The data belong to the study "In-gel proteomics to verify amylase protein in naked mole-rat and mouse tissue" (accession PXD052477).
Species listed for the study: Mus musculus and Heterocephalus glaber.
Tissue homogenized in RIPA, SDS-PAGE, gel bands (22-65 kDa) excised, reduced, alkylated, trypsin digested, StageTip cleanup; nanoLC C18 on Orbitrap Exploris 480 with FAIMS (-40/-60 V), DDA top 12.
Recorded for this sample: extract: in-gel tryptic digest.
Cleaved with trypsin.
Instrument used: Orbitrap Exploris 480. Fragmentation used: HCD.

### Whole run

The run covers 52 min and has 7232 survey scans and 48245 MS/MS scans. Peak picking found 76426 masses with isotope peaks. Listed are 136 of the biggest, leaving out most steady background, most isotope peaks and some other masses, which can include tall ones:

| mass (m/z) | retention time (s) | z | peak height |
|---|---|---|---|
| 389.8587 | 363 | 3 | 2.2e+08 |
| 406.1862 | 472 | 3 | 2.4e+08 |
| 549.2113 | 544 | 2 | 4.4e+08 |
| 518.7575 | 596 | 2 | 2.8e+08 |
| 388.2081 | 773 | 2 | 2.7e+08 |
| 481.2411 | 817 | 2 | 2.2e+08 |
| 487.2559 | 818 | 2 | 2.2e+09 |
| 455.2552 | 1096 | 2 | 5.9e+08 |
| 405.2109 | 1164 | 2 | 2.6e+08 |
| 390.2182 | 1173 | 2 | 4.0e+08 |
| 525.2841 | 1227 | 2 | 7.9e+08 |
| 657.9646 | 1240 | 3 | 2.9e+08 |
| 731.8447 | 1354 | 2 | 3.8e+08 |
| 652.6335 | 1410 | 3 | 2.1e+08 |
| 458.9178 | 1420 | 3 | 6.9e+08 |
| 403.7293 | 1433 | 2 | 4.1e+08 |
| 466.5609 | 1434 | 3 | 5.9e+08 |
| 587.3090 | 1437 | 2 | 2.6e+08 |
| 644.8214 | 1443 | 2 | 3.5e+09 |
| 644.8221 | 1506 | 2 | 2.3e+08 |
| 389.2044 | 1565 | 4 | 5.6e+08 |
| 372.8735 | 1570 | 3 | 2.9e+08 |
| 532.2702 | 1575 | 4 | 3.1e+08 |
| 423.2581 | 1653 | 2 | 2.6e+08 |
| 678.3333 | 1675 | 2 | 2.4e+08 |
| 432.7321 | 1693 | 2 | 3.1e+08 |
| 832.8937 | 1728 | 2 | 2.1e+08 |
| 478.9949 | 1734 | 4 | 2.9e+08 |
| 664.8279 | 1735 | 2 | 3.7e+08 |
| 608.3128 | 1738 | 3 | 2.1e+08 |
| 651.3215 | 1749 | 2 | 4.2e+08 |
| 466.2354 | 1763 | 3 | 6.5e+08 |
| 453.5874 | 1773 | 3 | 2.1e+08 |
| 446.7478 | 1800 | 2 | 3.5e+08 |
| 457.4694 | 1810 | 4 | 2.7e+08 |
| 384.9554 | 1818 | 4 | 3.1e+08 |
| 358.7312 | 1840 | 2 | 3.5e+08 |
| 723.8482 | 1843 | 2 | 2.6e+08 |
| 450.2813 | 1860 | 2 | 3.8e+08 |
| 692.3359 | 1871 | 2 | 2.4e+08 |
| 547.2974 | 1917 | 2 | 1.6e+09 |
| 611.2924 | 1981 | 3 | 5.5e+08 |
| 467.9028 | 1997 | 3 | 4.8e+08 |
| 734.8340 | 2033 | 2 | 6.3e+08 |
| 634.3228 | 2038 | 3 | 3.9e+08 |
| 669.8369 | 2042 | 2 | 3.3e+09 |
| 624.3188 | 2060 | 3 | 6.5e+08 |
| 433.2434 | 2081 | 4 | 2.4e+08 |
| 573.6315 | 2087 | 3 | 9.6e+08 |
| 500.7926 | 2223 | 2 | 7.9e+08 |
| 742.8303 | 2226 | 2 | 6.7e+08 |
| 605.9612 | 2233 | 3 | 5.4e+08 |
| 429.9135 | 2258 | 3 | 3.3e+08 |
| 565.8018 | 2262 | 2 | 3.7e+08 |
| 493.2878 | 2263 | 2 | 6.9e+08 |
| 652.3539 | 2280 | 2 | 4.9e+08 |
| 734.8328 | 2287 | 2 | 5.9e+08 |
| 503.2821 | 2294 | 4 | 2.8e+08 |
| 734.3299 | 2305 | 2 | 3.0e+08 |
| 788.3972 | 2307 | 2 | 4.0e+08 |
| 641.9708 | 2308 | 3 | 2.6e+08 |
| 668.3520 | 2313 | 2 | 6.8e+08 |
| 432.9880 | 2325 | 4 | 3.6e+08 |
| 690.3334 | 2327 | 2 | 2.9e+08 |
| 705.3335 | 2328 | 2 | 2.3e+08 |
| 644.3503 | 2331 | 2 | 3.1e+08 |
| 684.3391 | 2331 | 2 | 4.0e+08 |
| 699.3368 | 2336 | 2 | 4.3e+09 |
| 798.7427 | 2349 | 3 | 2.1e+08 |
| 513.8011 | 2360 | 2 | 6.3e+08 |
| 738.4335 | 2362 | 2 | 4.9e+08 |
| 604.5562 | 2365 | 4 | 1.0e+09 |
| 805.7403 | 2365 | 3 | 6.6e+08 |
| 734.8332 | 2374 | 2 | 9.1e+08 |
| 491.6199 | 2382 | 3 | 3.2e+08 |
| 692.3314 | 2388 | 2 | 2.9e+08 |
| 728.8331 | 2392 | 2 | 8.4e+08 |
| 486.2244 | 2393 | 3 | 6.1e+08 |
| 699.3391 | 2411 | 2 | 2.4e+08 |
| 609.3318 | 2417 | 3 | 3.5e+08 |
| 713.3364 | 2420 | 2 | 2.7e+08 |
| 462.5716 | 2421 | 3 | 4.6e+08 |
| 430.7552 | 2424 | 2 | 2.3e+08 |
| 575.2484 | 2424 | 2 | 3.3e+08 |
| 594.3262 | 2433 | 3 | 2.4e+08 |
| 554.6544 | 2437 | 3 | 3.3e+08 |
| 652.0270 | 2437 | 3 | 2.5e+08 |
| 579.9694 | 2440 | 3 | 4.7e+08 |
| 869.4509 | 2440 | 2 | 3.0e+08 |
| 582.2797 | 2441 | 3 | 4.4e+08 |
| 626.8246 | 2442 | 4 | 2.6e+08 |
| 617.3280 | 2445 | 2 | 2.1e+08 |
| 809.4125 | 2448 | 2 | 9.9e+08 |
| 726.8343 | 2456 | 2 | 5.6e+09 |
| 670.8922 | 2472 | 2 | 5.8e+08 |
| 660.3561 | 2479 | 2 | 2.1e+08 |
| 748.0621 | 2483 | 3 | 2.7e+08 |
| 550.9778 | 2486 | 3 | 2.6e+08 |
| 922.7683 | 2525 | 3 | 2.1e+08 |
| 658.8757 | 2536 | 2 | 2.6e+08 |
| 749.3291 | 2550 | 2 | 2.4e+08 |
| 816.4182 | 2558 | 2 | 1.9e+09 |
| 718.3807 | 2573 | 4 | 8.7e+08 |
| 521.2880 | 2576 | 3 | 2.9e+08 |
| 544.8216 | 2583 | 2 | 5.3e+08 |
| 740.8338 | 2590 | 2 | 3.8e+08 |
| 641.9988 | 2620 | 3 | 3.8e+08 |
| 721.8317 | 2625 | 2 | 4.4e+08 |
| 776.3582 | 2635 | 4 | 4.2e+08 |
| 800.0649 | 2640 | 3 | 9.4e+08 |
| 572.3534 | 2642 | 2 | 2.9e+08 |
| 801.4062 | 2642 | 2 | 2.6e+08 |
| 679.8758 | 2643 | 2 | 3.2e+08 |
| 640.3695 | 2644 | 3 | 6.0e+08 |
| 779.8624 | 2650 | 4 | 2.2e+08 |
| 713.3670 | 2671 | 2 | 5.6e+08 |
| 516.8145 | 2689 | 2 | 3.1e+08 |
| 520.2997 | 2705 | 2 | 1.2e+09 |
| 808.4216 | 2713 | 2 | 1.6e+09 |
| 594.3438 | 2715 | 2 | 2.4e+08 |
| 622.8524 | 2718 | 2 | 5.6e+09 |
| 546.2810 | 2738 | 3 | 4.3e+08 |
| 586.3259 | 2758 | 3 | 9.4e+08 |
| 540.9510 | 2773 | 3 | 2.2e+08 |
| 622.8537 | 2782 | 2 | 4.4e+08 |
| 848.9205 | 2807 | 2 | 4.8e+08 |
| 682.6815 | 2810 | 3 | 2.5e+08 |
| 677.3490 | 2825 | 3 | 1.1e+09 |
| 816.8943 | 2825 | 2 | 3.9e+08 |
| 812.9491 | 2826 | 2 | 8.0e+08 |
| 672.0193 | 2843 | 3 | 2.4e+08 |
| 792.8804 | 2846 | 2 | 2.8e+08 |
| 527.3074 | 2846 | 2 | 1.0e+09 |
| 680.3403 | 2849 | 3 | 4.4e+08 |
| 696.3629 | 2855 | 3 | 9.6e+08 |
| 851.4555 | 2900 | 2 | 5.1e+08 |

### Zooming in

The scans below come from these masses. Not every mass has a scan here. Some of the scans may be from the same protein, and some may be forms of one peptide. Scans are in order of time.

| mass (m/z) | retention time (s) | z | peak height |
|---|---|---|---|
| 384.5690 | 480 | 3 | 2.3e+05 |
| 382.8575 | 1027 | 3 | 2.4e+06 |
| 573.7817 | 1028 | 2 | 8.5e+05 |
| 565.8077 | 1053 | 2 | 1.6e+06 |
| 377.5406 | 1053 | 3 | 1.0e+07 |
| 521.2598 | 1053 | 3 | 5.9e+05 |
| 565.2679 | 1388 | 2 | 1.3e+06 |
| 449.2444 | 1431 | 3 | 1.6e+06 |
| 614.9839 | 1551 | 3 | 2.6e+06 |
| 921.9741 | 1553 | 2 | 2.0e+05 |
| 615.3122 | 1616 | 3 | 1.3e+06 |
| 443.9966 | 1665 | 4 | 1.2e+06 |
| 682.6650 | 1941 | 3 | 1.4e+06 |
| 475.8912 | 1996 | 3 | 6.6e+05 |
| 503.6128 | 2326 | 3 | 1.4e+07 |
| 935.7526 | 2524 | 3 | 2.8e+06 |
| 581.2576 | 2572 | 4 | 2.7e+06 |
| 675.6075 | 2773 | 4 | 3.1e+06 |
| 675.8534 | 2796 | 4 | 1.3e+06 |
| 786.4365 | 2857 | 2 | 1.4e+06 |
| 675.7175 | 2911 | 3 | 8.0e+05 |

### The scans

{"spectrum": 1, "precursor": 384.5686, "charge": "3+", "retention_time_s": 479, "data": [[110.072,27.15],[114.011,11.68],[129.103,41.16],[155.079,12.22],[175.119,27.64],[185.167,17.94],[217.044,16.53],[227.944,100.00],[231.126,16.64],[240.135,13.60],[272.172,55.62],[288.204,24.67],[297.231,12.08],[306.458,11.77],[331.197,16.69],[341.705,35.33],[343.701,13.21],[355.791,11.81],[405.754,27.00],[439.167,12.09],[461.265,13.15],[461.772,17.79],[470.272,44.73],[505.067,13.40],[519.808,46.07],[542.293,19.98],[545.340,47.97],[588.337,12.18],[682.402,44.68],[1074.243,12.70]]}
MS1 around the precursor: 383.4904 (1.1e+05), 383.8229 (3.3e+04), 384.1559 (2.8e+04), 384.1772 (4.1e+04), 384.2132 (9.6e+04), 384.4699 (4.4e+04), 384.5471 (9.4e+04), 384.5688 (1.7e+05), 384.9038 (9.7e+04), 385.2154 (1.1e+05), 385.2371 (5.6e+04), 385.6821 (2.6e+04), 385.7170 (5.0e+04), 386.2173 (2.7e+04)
Top hit: LVEKHKEIR, probability 0.99
Fragment ions: {"y1 +R": 175.12, "y2 +I": 288.20, "y4 +KE": 545.34, "y5 +H": 682.40, "y5 2+": 341.71, "y6 2+ +K": 405.75, "y7 2+ +E": 470.27, "y8 2+ +V": 519.81, "y7-H2O 2+": 461.27, "a2": 185.17, "imm H": 110.07}

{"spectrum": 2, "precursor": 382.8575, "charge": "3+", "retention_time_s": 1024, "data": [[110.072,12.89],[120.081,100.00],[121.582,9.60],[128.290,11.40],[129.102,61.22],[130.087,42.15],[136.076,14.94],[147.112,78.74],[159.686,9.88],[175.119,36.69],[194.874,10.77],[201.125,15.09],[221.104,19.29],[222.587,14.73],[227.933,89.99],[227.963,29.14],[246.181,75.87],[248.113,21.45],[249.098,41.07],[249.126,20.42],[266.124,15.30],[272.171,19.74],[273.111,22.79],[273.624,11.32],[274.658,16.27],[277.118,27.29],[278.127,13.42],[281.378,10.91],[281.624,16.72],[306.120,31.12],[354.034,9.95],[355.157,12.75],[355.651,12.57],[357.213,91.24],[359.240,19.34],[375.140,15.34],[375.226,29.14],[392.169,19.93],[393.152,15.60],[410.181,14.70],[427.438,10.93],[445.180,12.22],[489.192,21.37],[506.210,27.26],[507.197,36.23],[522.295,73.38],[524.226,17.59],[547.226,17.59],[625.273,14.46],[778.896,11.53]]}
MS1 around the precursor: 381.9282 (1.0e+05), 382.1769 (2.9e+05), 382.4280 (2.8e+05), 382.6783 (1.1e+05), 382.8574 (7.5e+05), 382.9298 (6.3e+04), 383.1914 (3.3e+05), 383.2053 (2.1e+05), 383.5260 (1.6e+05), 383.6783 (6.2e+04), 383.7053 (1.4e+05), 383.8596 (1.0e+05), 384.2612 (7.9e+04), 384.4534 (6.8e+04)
Top hit: QHGSNTFEVK, probability 0.99
Fragment ions: {"y1 +K": 147.11, "y2 +V": 246.18, "y3 +E": 375.23, "y4 +F": 522.30, "b2 +QH": 266.12, "b4 +GS": 410.18, "b5 +N": 524.23, "b6 +T": 625.27, "y1-H2O": 129.10, "y1-NH3": 130.09, "y3-H2O": 357.21, "b2-H2O": 248.11, "b2-NH3": 249.10, "b3-NH3": 306.12, "b4-H2O": 392.17, "b4-NH3": 393.15, "b5-H2O": 506.21, "b5-NH3": 507.20, "internal-TF": 249.13, "internal-FE": 277.12, "imm H": 110.07, "imm F": 120.08}

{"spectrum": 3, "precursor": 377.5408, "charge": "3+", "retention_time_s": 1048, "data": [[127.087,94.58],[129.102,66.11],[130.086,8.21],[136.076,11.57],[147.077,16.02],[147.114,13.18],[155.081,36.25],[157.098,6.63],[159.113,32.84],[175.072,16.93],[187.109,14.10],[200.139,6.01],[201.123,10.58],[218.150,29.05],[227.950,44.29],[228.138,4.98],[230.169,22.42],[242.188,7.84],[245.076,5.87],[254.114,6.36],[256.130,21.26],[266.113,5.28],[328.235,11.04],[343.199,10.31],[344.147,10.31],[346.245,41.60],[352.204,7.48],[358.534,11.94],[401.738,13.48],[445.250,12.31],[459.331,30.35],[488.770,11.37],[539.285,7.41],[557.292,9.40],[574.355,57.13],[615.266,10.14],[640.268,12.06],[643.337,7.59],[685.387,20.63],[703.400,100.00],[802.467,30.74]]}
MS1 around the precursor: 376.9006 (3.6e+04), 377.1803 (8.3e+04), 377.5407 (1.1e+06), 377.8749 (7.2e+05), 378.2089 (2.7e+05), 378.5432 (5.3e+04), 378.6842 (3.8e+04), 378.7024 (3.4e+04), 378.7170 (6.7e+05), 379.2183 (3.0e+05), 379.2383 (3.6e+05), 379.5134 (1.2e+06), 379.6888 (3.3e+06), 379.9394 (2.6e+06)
Top hit: GPSSVEDIKAK, probability 0.99
Fragment ions: {"y1 +K": 147.11, "y2 +A": 218.15, "y3 +K": 346.25, "y4 +I": 459.33, "y4 2+": 230.17, "y5 +D": 574.36, "y6 +E": 703.40, "y6 2+": 352.20, "y7 +V": 802.47, "y7 2+": 401.74, "y8 2+ +S": 445.25, "y9 2+ +S": 488.77, "y10 3+ +P": 358.53, "b2 +GP": 155.08, "y1-H2O": 129.10, "y1-NH3": 130.09, "y2-H2O": 200.14, "y2-NH3": 201.12, "y3-H2O": 328.24, "y6-H2O": 685.39, "y6-H2O 2+": 343.20, "a2": 127.09, "internal-SS-CO": 147.08, "internal-SV-CO": 159.11, "internal-SS": 175.07, "internal-SV": 187.11, "internal-IK": 242.19, "internal-ED": 245.08, "internal-VED": 344.15, "internal-PSSVED": 615.27}

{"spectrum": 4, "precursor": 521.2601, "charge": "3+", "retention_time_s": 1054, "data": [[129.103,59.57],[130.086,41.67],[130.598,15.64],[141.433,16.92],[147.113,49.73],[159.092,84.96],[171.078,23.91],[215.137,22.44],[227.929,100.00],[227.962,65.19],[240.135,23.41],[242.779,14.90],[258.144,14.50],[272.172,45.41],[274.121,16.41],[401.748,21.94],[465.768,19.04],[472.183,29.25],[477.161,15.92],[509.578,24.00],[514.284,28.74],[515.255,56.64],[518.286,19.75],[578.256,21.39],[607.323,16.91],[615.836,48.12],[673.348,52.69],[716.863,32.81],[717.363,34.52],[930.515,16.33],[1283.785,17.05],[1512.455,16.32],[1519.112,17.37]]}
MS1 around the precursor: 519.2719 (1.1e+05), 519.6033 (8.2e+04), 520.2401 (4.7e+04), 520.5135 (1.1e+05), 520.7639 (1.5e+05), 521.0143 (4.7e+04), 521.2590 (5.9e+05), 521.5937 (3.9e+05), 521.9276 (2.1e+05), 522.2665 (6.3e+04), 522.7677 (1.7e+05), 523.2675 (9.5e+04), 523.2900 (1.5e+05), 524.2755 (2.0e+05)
Top hit: ESDWNQRKELEK, probability 0.98
Fragment ions: {"y1 +K": 147.11, "y4 +ELE": 518.29, "y6 2+ +RK": 401.75, "y7 2+ +Q": 465.77, "y9 2+ +WN": 615.84, "y10 2+ +D": 673.35, "y11 2+ +S": 716.86, "y1-H2O": 129.10, "y1-NH3": 130.09, "y2-H2O": 258.14, "y8-NH3 2+": 514.28, "y9-NH3 2+": 607.32, "b9-H2O 2+": 578.26, "parent-H2O 3+": 515.26, "imm W": 159.09, "y11 2+ 13C": 717.36}

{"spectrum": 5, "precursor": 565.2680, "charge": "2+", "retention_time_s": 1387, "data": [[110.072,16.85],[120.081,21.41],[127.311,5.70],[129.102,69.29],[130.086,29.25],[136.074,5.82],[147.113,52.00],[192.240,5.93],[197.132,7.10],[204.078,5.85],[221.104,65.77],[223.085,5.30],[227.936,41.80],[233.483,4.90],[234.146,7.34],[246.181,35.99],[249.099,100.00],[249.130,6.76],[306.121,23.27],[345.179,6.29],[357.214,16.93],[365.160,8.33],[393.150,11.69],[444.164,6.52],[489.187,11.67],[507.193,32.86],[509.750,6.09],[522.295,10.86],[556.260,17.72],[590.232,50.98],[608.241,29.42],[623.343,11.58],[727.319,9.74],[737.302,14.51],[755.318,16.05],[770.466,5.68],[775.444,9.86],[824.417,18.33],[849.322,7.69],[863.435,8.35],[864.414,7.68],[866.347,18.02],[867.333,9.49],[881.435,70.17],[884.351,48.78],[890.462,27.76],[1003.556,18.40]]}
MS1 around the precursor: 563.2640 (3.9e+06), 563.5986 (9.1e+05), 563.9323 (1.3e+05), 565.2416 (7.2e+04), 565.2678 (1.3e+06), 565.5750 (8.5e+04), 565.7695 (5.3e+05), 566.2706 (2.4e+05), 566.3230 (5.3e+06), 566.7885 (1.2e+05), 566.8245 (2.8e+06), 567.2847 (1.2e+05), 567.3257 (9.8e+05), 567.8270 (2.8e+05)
Against scan 2, this peptide measures about 17.03 Da lighter. The peaks in common include scan 2's y1, y2 and y4. Moved by the same mass: that scan's b2 to 249.10, b4 to 393.15, b5 to 507.19, b6 to 608.24.
Top hit: [Gln->pyro-Glu]-QHGSNTFEVK, probability 0.99
Fragment ions: {"y1 +K": 147.11, "y2 +V": 246.18, "y4 +FE": 522.30, "y5 +T": 623.34, "y7 +SN": 824.42, "y8 +G": 881.44, "y9 2+ +H": 509.75, "b2 +[Gln->pyro-Glu]-QH": 249.10, "b3 +G": 306.12, "b4 +S": 393.15, "b5 +N": 507.19, "b6 +T": 608.24, "b7 +F": 755.32, "b8 +E": 884.35, "y1-H2O": 129.10, "y1-NH3": 130.09, "y3-H2O": 357.21, "y8-H2O": 863.44, "y8-NH3": 864.41, "b5-H2O": 489.19, "b6-H2O": 590.23, "b7-H2O": 737.30, "b8-H2O": 866.35, "b8-NH3": 867.33, "a2": 221.10, "a7": 727.32, "parent-H2O 2+": 556.26, "imm H": 110.07, "imm F": 120.08}

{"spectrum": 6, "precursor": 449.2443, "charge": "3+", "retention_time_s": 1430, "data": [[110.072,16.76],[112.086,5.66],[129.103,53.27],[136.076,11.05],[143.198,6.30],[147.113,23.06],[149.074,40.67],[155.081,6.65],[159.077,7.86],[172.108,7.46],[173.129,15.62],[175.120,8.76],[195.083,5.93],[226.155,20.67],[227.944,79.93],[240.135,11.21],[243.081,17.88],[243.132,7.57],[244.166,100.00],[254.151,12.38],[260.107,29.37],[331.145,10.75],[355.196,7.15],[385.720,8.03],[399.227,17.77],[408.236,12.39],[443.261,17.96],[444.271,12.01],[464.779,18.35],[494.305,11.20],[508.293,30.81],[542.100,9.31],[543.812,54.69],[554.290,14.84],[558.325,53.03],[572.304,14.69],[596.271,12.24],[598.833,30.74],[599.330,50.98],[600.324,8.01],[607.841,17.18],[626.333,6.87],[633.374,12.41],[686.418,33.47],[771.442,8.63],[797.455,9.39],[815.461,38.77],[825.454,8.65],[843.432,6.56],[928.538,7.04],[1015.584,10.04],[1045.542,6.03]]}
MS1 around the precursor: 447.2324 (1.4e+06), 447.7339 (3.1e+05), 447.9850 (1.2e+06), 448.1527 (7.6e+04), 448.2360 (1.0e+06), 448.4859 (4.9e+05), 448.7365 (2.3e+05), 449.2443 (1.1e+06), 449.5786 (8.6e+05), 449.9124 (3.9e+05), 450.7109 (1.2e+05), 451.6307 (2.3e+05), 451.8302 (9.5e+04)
Top hit: MQASIEKGGSLPK, probability 0.99
Fragment ions: {"y1 +K": 147.11, "y2 +P": 244.17, "y6": 558.33, "y7 +K": 686.42, "y8 +E": 815.46, "y8 2+": 408.24, "y9 +I": 928.54, "y9 2+": 464.78, "y10 +S": 1015.58, "y10 2+": 508.29, "y11 2+ +A": 543.81, "y12 2+ +Q": 607.84, "b2 +MQ": 260.11, "b3 +A": 331.15, "y1-H2O": 129.10, "y2-H2O": 226.16, "y8-H2O": 797.46, "y8-H2O 2+": 399.23, "y12-H2O 2+": 598.83, "y12-NH3 2+": 599.33, "b2-NH3": 243.08, "internal-AS": 159.08, "internal-GSLP": 355.20}

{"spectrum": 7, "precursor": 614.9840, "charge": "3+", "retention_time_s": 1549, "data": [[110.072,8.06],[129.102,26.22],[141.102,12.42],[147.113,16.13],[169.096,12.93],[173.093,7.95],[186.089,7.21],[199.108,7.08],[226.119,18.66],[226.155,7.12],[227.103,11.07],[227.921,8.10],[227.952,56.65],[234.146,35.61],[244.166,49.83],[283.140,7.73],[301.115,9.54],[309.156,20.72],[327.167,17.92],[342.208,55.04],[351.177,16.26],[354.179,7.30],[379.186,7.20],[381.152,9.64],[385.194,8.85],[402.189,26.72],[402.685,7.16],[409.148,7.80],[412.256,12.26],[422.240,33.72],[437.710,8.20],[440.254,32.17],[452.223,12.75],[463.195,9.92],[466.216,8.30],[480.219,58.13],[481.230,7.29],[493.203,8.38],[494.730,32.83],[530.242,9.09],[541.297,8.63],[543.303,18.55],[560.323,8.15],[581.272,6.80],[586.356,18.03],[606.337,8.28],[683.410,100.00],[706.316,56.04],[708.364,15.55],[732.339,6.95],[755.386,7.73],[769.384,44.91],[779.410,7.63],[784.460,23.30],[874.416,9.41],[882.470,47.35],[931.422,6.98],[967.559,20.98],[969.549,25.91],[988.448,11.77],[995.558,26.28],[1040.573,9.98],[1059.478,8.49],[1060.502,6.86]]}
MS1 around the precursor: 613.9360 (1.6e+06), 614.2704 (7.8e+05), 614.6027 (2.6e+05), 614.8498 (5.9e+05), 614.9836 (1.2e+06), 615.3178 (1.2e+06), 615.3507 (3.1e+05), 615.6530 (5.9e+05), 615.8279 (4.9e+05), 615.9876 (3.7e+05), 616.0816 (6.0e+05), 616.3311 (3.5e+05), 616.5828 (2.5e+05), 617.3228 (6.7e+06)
Top hit: VNHEPEPAGGATPGATIPK, probability 0.99
Fragment ions: {"y1 +K": 147.11, "y2 +P": 244.17, "y6": 586.36, "y7 +P": 683.41, "y7 2+": 342.21, "y8 +T": 784.46, "y11 +GGA": 969.55, "y12 +A": 1040.57, "b3 +VNH": 351.18, "b4 +E": 480.22, "b6 +PE": 706.32, "b7 2+ +P": 402.19, "b8 +A": 874.42, "b8 2+": 437.71, "b9 +G": 931.42, "b9 2+": 466.22, "b10 +G": 988.45, "b10 2+": 494.73, "b11 +A": 1059.48, "b11 2+": 530.24, "y1-H2O": 129.10, "y2-H2O": 226.16, "b4-NH3": 463.20, "a4": 452.22, "internal-PA-CO": 141.10, "internal-PA": 169.10, "internal-AT": 173.09, "internal-AGG": 186.09, "internal-TP": 199.11, "internal-PAG": 226.12, "internal-EP": 227.10, "internal-PAGG": 283.14, "internal-GATP": 327.17, "internal-PAGGA": 354.18, "internal-NHE": 381.15, "internal-PGATI": 440.25, "internal-HEPE": 493.20, "imm H": 110.07}

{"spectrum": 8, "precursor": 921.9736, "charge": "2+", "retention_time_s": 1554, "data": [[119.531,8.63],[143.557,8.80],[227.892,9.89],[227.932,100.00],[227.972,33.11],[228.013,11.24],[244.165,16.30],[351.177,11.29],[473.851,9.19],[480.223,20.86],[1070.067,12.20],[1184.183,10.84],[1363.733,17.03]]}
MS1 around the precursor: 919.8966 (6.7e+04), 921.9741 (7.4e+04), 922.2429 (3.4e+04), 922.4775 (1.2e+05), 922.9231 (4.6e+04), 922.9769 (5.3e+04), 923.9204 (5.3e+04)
The same neutral mass as scan 7, at another charge and at about the same time. Recurring here: that scan's b3, b4 and y2.
Top hit: VNHEPEPAGGATPGATIPK, probability 0.60
Fragment ions: {"y2 +PK": 244.17, "y15": 1363.73, "b3 +VNH": 351.18, "b4 +E": 480.22}

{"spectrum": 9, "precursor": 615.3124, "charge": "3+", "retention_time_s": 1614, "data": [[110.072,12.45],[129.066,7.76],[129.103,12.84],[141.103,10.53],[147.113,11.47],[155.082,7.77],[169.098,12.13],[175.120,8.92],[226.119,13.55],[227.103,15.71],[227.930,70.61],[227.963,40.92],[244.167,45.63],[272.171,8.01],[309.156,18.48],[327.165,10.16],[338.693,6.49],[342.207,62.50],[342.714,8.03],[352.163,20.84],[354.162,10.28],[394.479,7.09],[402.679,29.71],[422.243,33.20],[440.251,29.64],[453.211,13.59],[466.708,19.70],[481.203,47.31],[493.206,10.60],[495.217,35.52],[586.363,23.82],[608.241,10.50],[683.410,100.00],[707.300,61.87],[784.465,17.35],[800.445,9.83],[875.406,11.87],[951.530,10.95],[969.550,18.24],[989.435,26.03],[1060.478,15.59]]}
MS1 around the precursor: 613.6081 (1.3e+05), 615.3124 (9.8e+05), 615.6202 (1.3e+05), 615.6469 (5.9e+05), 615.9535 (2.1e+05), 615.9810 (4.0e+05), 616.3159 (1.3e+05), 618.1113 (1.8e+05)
Compared with scan 7, the neutral mass is about 0.99 Da heavier. Recurring here: that scan's y1, y2, y6, y7, y7 2+, y8 and y11. Moved by the same mass, divided by the ion's charge: that scan's b3 to 352.16, b4 to 481.20, b6 to 707.30, b7 2+ to 402.68, b8 to 875.41.
Top hit: VN[Deamidated]HEPEPAGGATPGATIPK, probability 0.95
Fragment ions: {"y1 +K": 147.11, "y2 +P": 244.17, "y6": 586.36, "y7 +P": 683.41, "y7 2+": 342.21, "y8 +T": 784.47, "y11 +GGA": 969.55, "b3 +VN[Deamidated]H": 352.16, "b4 +E": 481.20, "b6 +PE": 707.30, "b7 2+ +P": 402.68, "b8 +A": 875.41, "b9 2+ +G": 466.71, "b10 +G": 989.44, "b10 2+": 495.22, "b11 +A": 1060.48, "y1-H2O": 129.10, "y11-H2O": 951.53, "a4": 453.21, "internal-AG": 129.07, "internal-PA-CO": 141.10, "internal-PG": 155.08, "internal-PA": 169.10, "internal-PAG": 226.12, "internal-EP": 227.10, "internal-GATP": 327.17, "internal-PGATI": 440.25, "internal-HEPE": 493.21, "imm H": 110.07}

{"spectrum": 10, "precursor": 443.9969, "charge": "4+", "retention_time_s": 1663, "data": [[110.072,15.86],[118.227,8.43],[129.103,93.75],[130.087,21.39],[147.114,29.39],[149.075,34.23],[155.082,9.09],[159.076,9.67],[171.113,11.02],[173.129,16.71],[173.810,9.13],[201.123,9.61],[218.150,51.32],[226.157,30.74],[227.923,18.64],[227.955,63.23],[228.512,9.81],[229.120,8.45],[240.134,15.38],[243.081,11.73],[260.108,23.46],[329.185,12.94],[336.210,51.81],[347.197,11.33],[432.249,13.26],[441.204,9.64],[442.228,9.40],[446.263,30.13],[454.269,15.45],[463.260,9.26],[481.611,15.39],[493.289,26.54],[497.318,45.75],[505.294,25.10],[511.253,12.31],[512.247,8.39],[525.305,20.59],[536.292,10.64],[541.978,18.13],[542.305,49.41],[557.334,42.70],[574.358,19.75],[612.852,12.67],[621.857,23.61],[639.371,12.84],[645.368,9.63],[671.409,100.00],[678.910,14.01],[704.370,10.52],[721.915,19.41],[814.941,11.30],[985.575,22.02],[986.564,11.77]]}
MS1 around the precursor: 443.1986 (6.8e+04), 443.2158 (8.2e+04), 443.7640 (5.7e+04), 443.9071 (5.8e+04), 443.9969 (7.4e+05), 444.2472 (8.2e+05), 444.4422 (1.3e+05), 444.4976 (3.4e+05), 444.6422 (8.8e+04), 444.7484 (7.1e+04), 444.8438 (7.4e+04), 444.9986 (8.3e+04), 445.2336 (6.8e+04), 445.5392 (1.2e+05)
Against scan 6, the neutral mass is about 427.25 Da heavier. Recurring here: scan 6's b2 and y1. Moved by the same mass, divided by the ion's charge: that scan's y2 to 671.41 (y6 here), y6 to 985.58 (y10 here), y8 2+ to 621.86 (y12 2+ here), y10 2+ to 721.92 (y14 2+ here).
Top hit: MQASIEKGGSLPKVEAK, probability 0.99
Fragment ions: {"y1 +K": 147.11, "y2 +A": 218.15, "y3 +E": 347.20, "y4 +V": 446.26, "y5 +K": 574.36, "y6 +P": 671.41, "y6 2+": 336.21, "y10": 985.58, "y10 2+": 493.29, "y11 2+ +K": 557.33, "y12 2+ +E": 621.86, "y14 2+ +SI": 721.92, "y14 3+": 481.61, "y15 3+ +A": 505.29, "b2 +MQ": 260.11, "y1-H2O": 129.10, "y1-NH3": 130.09, "y2-NH3": 201.12, "y3-H2O": 329.19, "y12-H2O 2+": 612.85, "b2-NH3": 243.08, "internal-AS": 159.08, "internal-PK": 226.16, "internal-VE": 229.12, "internal-PKVE": 454.27, "internal-PKVEA": 525.31}

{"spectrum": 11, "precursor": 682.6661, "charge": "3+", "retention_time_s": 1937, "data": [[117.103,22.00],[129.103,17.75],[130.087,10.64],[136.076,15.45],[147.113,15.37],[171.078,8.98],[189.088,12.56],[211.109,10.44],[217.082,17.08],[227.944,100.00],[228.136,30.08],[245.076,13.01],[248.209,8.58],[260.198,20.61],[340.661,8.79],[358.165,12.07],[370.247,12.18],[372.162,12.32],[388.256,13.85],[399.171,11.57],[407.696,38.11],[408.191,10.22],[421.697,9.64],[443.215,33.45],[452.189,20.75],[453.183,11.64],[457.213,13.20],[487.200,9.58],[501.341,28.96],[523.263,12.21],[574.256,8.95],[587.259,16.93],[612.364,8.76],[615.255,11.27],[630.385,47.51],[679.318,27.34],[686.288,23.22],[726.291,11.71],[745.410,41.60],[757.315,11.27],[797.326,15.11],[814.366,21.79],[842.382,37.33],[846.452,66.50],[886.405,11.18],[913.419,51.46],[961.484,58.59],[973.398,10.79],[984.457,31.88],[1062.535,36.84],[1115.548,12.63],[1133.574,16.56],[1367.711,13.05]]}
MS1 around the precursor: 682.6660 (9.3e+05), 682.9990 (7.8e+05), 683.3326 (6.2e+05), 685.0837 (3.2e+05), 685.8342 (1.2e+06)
Top hit: VQAQHDYAATDTDELQLK, probability 0.99
Fragment ions: {"y1 +K": 147.11, "y2 +L": 260.20, "y3 +Q": 388.26, "y4 +L": 501.34, "y5 +E": 630.39, "y6 +D": 745.41, "y7 +T": 846.45, "y8 +D": 961.48, "y9 +T": 1062.54, "y10 +A": 1133.57, "b2 +VQ": 228.14, "b6": 679.32, "b7 +Y": 842.38, "b7 2+": 421.70, "b8 +A": 913.42, "b8 2+": 457.21, "b9 +A": 984.46, "y1-H2O": 129.10, "y1-NH3": 130.09, "y3-H2O": 370.25, "y9-NH3 2+": 523.26, "b2-NH3": 211.11, "internal-TD-CO": 189.09, "internal-TD": 217.08, "internal-DE": 245.08, "internal-DEL": 358.17, "internal-AQHD": 452.19, "imm Y": 136.08}

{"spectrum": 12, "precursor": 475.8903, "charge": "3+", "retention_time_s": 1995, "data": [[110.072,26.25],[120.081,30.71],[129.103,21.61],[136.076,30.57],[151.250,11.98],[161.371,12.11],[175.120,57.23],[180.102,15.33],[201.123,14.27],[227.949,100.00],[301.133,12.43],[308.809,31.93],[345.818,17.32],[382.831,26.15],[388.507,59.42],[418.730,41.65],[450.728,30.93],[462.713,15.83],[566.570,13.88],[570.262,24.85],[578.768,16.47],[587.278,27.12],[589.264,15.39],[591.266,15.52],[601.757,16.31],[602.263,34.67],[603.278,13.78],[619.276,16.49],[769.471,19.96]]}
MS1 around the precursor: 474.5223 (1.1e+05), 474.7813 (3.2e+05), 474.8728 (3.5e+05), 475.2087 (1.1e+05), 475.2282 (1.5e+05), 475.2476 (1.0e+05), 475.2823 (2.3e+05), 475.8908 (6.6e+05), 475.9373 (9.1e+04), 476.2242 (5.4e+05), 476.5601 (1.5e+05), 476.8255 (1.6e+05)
Top hit: no confident match

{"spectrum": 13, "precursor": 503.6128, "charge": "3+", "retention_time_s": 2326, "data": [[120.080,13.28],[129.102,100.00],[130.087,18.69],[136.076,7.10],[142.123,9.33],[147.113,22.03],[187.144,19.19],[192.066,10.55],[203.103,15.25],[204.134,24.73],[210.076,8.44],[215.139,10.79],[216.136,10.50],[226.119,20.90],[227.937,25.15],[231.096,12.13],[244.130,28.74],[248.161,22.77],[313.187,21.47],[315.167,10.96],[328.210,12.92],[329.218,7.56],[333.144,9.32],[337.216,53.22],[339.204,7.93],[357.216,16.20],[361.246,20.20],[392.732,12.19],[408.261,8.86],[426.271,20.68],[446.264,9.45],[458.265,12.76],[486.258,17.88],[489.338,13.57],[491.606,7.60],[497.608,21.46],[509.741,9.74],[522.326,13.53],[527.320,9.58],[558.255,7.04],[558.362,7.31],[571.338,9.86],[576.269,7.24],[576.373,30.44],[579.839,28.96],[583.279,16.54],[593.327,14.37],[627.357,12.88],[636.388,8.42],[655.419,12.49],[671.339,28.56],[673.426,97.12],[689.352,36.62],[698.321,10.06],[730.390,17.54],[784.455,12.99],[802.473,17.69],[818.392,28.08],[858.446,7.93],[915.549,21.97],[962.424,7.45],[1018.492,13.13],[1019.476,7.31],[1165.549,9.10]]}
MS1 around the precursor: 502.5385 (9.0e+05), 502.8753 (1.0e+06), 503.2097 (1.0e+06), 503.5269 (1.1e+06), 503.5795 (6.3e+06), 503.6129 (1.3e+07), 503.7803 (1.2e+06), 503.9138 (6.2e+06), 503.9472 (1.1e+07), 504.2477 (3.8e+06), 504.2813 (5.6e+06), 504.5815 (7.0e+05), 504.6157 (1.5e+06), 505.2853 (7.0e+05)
Top hit: not identified

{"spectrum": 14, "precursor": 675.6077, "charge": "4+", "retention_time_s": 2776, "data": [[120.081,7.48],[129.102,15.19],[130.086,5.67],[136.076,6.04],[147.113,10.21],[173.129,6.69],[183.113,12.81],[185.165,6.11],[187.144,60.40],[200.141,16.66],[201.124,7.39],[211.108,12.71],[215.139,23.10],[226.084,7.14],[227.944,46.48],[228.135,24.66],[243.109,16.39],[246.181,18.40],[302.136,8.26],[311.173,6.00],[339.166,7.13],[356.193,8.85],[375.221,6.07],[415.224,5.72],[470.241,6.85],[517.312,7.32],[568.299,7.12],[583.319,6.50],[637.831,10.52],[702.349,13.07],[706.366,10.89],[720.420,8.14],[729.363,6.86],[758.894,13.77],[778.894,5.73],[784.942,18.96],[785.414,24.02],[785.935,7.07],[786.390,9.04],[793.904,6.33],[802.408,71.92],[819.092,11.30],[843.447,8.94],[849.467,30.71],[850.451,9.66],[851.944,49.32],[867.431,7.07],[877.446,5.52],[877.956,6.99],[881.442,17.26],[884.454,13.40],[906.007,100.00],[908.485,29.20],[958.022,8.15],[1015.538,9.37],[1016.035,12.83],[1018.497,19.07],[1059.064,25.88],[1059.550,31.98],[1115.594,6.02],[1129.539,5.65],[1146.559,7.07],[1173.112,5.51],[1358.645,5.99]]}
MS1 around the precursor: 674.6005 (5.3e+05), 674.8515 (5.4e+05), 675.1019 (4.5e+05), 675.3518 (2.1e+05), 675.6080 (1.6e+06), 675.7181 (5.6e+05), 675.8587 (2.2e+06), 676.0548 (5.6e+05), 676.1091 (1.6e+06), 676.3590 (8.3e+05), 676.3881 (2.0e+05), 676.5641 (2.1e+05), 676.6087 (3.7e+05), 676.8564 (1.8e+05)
Relative to scan 2, this peptide measures about 1552.85 Da heavier. The peaks in common include scan 2's y1, y2 and y3.
Top hit: LNQNLSDVLVSLEKQHGSNTFEVK, probability 0.99
Fragment ions: {"y1 +K": 147.11, "y2 +V": 246.18, "y3 +E": 375.22, "y8": 881.44, "y9 +H": 1018.50, "y10 +Q": 1146.56, "y11 2+ +K": 637.83, "y12 2+ +E": 702.35, "y13 2+ +L": 758.89, "y14 2+ +S": 802.41, "y15 2+ +V": 851.94, "y15 3+": 568.30, "y16 2+ +L": 908.49, "y17 2+ +V": 958.02, "y18 2+ +D": 1015.54, "y19 2+ +S": 1059.06, "y19 3+": 706.37, "y20 2+ +L": 1115.59, "b2 +LN": 228.14, "b3 +Q": 356.19, "b4 +N": 470.24, "b5 +L": 583.32, "b8 +SDV": 884.45, "y1-H2O": 129.10, "y1-NH3": 130.09, "y10-NH3": 1129.54, "y14-NH3 2+": 793.90, "b2-NH3": 211.11, "b3-NH3": 339.17, "b8-NH3": 867.43, "a2": 200.14, "internal-LS-CO": 173.13, "internal-LS-H2O": 183.11, "internal-LS": 201.12, "internal-NQ": 243.11, "internal-SDV": 302.14, "imm F": 120.08, "y18 2+ 13C": 1016.04}

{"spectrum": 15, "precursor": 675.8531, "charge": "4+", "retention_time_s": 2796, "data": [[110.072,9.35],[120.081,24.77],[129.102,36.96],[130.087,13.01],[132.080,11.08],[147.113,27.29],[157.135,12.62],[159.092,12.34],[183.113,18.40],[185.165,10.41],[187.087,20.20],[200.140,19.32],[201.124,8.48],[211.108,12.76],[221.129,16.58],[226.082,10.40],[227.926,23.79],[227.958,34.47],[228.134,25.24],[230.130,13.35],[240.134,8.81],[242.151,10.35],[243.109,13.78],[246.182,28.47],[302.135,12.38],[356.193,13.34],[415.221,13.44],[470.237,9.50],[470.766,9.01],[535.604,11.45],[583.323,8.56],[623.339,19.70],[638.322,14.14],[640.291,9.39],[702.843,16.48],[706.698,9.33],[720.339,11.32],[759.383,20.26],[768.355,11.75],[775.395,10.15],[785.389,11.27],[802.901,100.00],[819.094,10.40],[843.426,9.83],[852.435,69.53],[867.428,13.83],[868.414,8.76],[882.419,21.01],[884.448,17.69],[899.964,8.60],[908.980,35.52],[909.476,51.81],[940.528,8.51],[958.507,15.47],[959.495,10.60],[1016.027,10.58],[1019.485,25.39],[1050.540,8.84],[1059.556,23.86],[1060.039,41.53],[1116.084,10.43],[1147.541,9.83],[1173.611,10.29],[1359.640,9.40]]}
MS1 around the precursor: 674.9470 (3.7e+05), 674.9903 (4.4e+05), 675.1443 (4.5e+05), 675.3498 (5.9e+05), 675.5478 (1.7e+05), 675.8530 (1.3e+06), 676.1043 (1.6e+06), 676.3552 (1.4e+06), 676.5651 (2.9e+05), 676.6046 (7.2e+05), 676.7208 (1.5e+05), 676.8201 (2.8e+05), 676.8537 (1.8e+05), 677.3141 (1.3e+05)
Relative to scan 14, this peptide measures about 0.98 Da heavier. Shared peaks include scan 14's b2, b3, b4, b5, b8, y1 and y2. Moved by the same mass, divided by the ion's charge: scan 14's y8 to 882.42, y9 to 1019.49, y10 to 1147.54, y11 2+ to 638.32, y12 2+ to 702.84.
Top hit: LNQNLSDVLVSLEKQHGSN[Deamidated]TFEVK, probability 0.95
Fragment ions: {"y1 +K": 147.11, "y2 +V": 246.18, "y5 +TFE": 623.34, "y8 +GSN[Deamidated]": 882.42, "y9 +H": 1019.49, "y10 +Q": 1147.54, "y11 2+ +K": 638.32, "y12 2+ +E": 702.84, "y13 2+ +L": 759.38, "y14 2+ +S": 802.90, "y14 3+": 535.60, "y15 2+ +V": 852.44, "y16 2+ +L": 908.98, "y17 2+ +V": 958.51, "y18 2+ +D": 1016.03, "y19 2+ +S": 1059.56, "y19 3+": 706.70, "y20 2+ +L": 1116.08, "b2 +LN": 228.13, "b3 +Q": 356.19, "b4 +N": 470.24, "b5 +L": 583.32, "b7 +SD": 785.39, "b8 +V": 884.45, "y1-H2O": 129.10, "y1-NH3": 130.09, "y15-H2O 2+": 843.43, "y16-H2O 2+": 899.96, "y19-H2O 2+": 1050.54, "b2-NH3": 211.11, "b7-NH3": 768.36, "b8-NH3": 867.43, "a2": 200.14, "internal-LS-H2O": 183.11, "internal-LS": 201.12, "internal-NQ": 243.11, "internal-SDV": 302.14, "internal-LSDV": 415.22, "imm H": 110.07, "imm F": 120.08, "y16 2+ 13C": 909.48}

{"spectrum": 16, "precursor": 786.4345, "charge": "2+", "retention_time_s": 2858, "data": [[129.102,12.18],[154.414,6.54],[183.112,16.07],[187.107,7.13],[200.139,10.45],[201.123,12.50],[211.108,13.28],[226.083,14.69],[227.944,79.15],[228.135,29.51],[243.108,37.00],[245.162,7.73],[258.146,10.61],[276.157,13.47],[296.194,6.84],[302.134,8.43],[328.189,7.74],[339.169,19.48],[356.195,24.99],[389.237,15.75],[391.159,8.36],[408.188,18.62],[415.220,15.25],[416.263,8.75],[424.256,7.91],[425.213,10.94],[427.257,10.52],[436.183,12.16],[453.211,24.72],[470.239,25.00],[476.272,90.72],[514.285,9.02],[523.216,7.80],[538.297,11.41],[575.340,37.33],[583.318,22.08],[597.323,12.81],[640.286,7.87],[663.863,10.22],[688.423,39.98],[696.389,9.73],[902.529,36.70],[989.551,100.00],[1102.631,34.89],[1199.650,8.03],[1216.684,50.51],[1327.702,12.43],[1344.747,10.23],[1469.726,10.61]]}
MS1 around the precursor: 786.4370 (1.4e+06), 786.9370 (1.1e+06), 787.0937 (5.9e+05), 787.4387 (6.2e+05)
Against scan 14, this peptide measures about 1127.55 Da lighter. The peaks in common include that scan's b2, b3, b4 and b5.
Top hit: LNQNLSDVLVSLEK, probability 0.99
Fragment ions: {"y2 +EK": 276.16, "y3 +L": 389.24, "y4 +S": 476.27, "y5 +V": 575.34, "y6 +L": 688.42, "y8 +DV": 902.53, "y9 +S": 989.55, "y10 +L": 1102.63, "y11 +N": 1216.68, "y12 +Q": 1344.75, "b2 +LN": 228.14, "b3 +Q": 356.20, "b4 +N": 470.24, "b5 +L": 583.32, "y1-H2O": 129.10, "y2-H2O": 258.15, "y11-NH3": 1199.65, "y12-NH3": 1327.70, "y12-H2O 2+": 663.86, "b2-NH3": 211.11, "b3-NH3": 339.17, "b4-NH3": 453.21, "a2": 200.14, "internal-LS-H2O": 183.11, "internal-VS": 187.11, "internal-LS": 201.12, "internal-NQ": 243.11, "internal-SDV": 302.13, "internal-DVL": 328.19, "internal-LSDV": 415.22, "internal-DVLV": 427.26}

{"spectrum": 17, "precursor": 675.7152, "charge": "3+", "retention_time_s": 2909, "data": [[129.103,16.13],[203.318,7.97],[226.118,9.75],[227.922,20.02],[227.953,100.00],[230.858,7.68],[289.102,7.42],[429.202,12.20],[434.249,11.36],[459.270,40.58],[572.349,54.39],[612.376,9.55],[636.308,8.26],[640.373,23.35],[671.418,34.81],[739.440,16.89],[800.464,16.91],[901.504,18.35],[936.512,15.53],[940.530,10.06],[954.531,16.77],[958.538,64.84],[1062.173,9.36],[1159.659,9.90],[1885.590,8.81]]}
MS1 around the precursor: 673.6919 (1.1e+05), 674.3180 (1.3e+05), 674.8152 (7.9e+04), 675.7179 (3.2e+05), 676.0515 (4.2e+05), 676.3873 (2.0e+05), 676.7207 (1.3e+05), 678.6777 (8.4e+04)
Top hit: DKPVTVVQSIGTEVIGNLR, probability 0.99
Fragment ions: {"y4": 459.27, "y5 +I": 572.35, "y6 +V": 671.42, "y7 +E": 800.46, "y8 +T": 901.50, "y9 +G": 958.54, "b6": 640.37, "b7 +V": 739.44, "b8 2+ +Q": 434.25, "b9 +S": 954.53, "y9-H2O": 940.53, "b2-H2O": 226.12, "b9-H2O": 936.51, "a6": 612.38}

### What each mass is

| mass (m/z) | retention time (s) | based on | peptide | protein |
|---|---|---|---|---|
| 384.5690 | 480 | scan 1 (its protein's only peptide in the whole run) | LVEKHKEIR | Plcb1 (rests on one peptide) |
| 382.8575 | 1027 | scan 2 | QHGSNTFEVK | Bin1 |
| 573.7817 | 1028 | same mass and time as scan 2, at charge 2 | QHGSNTFEVK | Bin1 |
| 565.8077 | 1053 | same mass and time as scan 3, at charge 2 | GPSSVEDIKAK | Npm1 |
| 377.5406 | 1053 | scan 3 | GPSSVEDIKAK | Npm1 |
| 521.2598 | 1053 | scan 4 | ESDWNQRKELEK | Bin1 |
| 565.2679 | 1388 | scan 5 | [Gln->pyro-Glu]-QHGSNTFEVK | Bin1 |
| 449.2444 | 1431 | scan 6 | MQASIEKGGSLPK | Npm1 |
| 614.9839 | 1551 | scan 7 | VNHEPEPAGGATPGATIPK | Bin1 |
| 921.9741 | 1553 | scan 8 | VNHEPEPAGGATPGATIPK (uncertain) | Bin1, if the peptide is right |
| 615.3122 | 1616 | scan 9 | VN[Deamidated]HEPEPAGGATPGATIPK | Bin1 |
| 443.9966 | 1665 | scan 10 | MQASIEKGGSLPKVEAK | Npm1 |
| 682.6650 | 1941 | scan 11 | VQAQHDYAATDTDELQLK | Bin1 |
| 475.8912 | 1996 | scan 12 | unknown | - |
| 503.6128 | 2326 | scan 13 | unknown | - |
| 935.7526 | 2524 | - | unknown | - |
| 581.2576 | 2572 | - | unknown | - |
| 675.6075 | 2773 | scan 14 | LNQNLSDVLVSLEKQHGSNTFEVK | Bin1 |
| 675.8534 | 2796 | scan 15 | LNQNLSDVLVSLEKQHGSN[Deamidated]TFEVK | Bin1 |
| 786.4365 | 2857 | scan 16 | LNQNLSDVLVSLEK | Bin1 |
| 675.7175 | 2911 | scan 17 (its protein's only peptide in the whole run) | DKPVTVVQSIGTEVIGNLR | Hepacam (rests on one peptide) |

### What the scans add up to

- Scans 2, 4, 5, 7, 9, 11, 14, 15 and 16: 6 peptides of Myc box-dependent-interacting protein 1 (Bin1, A0AAX6TM71, Heterocephalus glaber). These scans cover residues 259-282, 328-346, 542-559 and 585-596 of its 610 residues. Scan 8 may belong here too.
- Scans 3, 6 and 10: 3 peptides of Nucleophosmin (Npm1, Q61937, Mus musculus). These scans cover residues 238-265 of its 292 residues.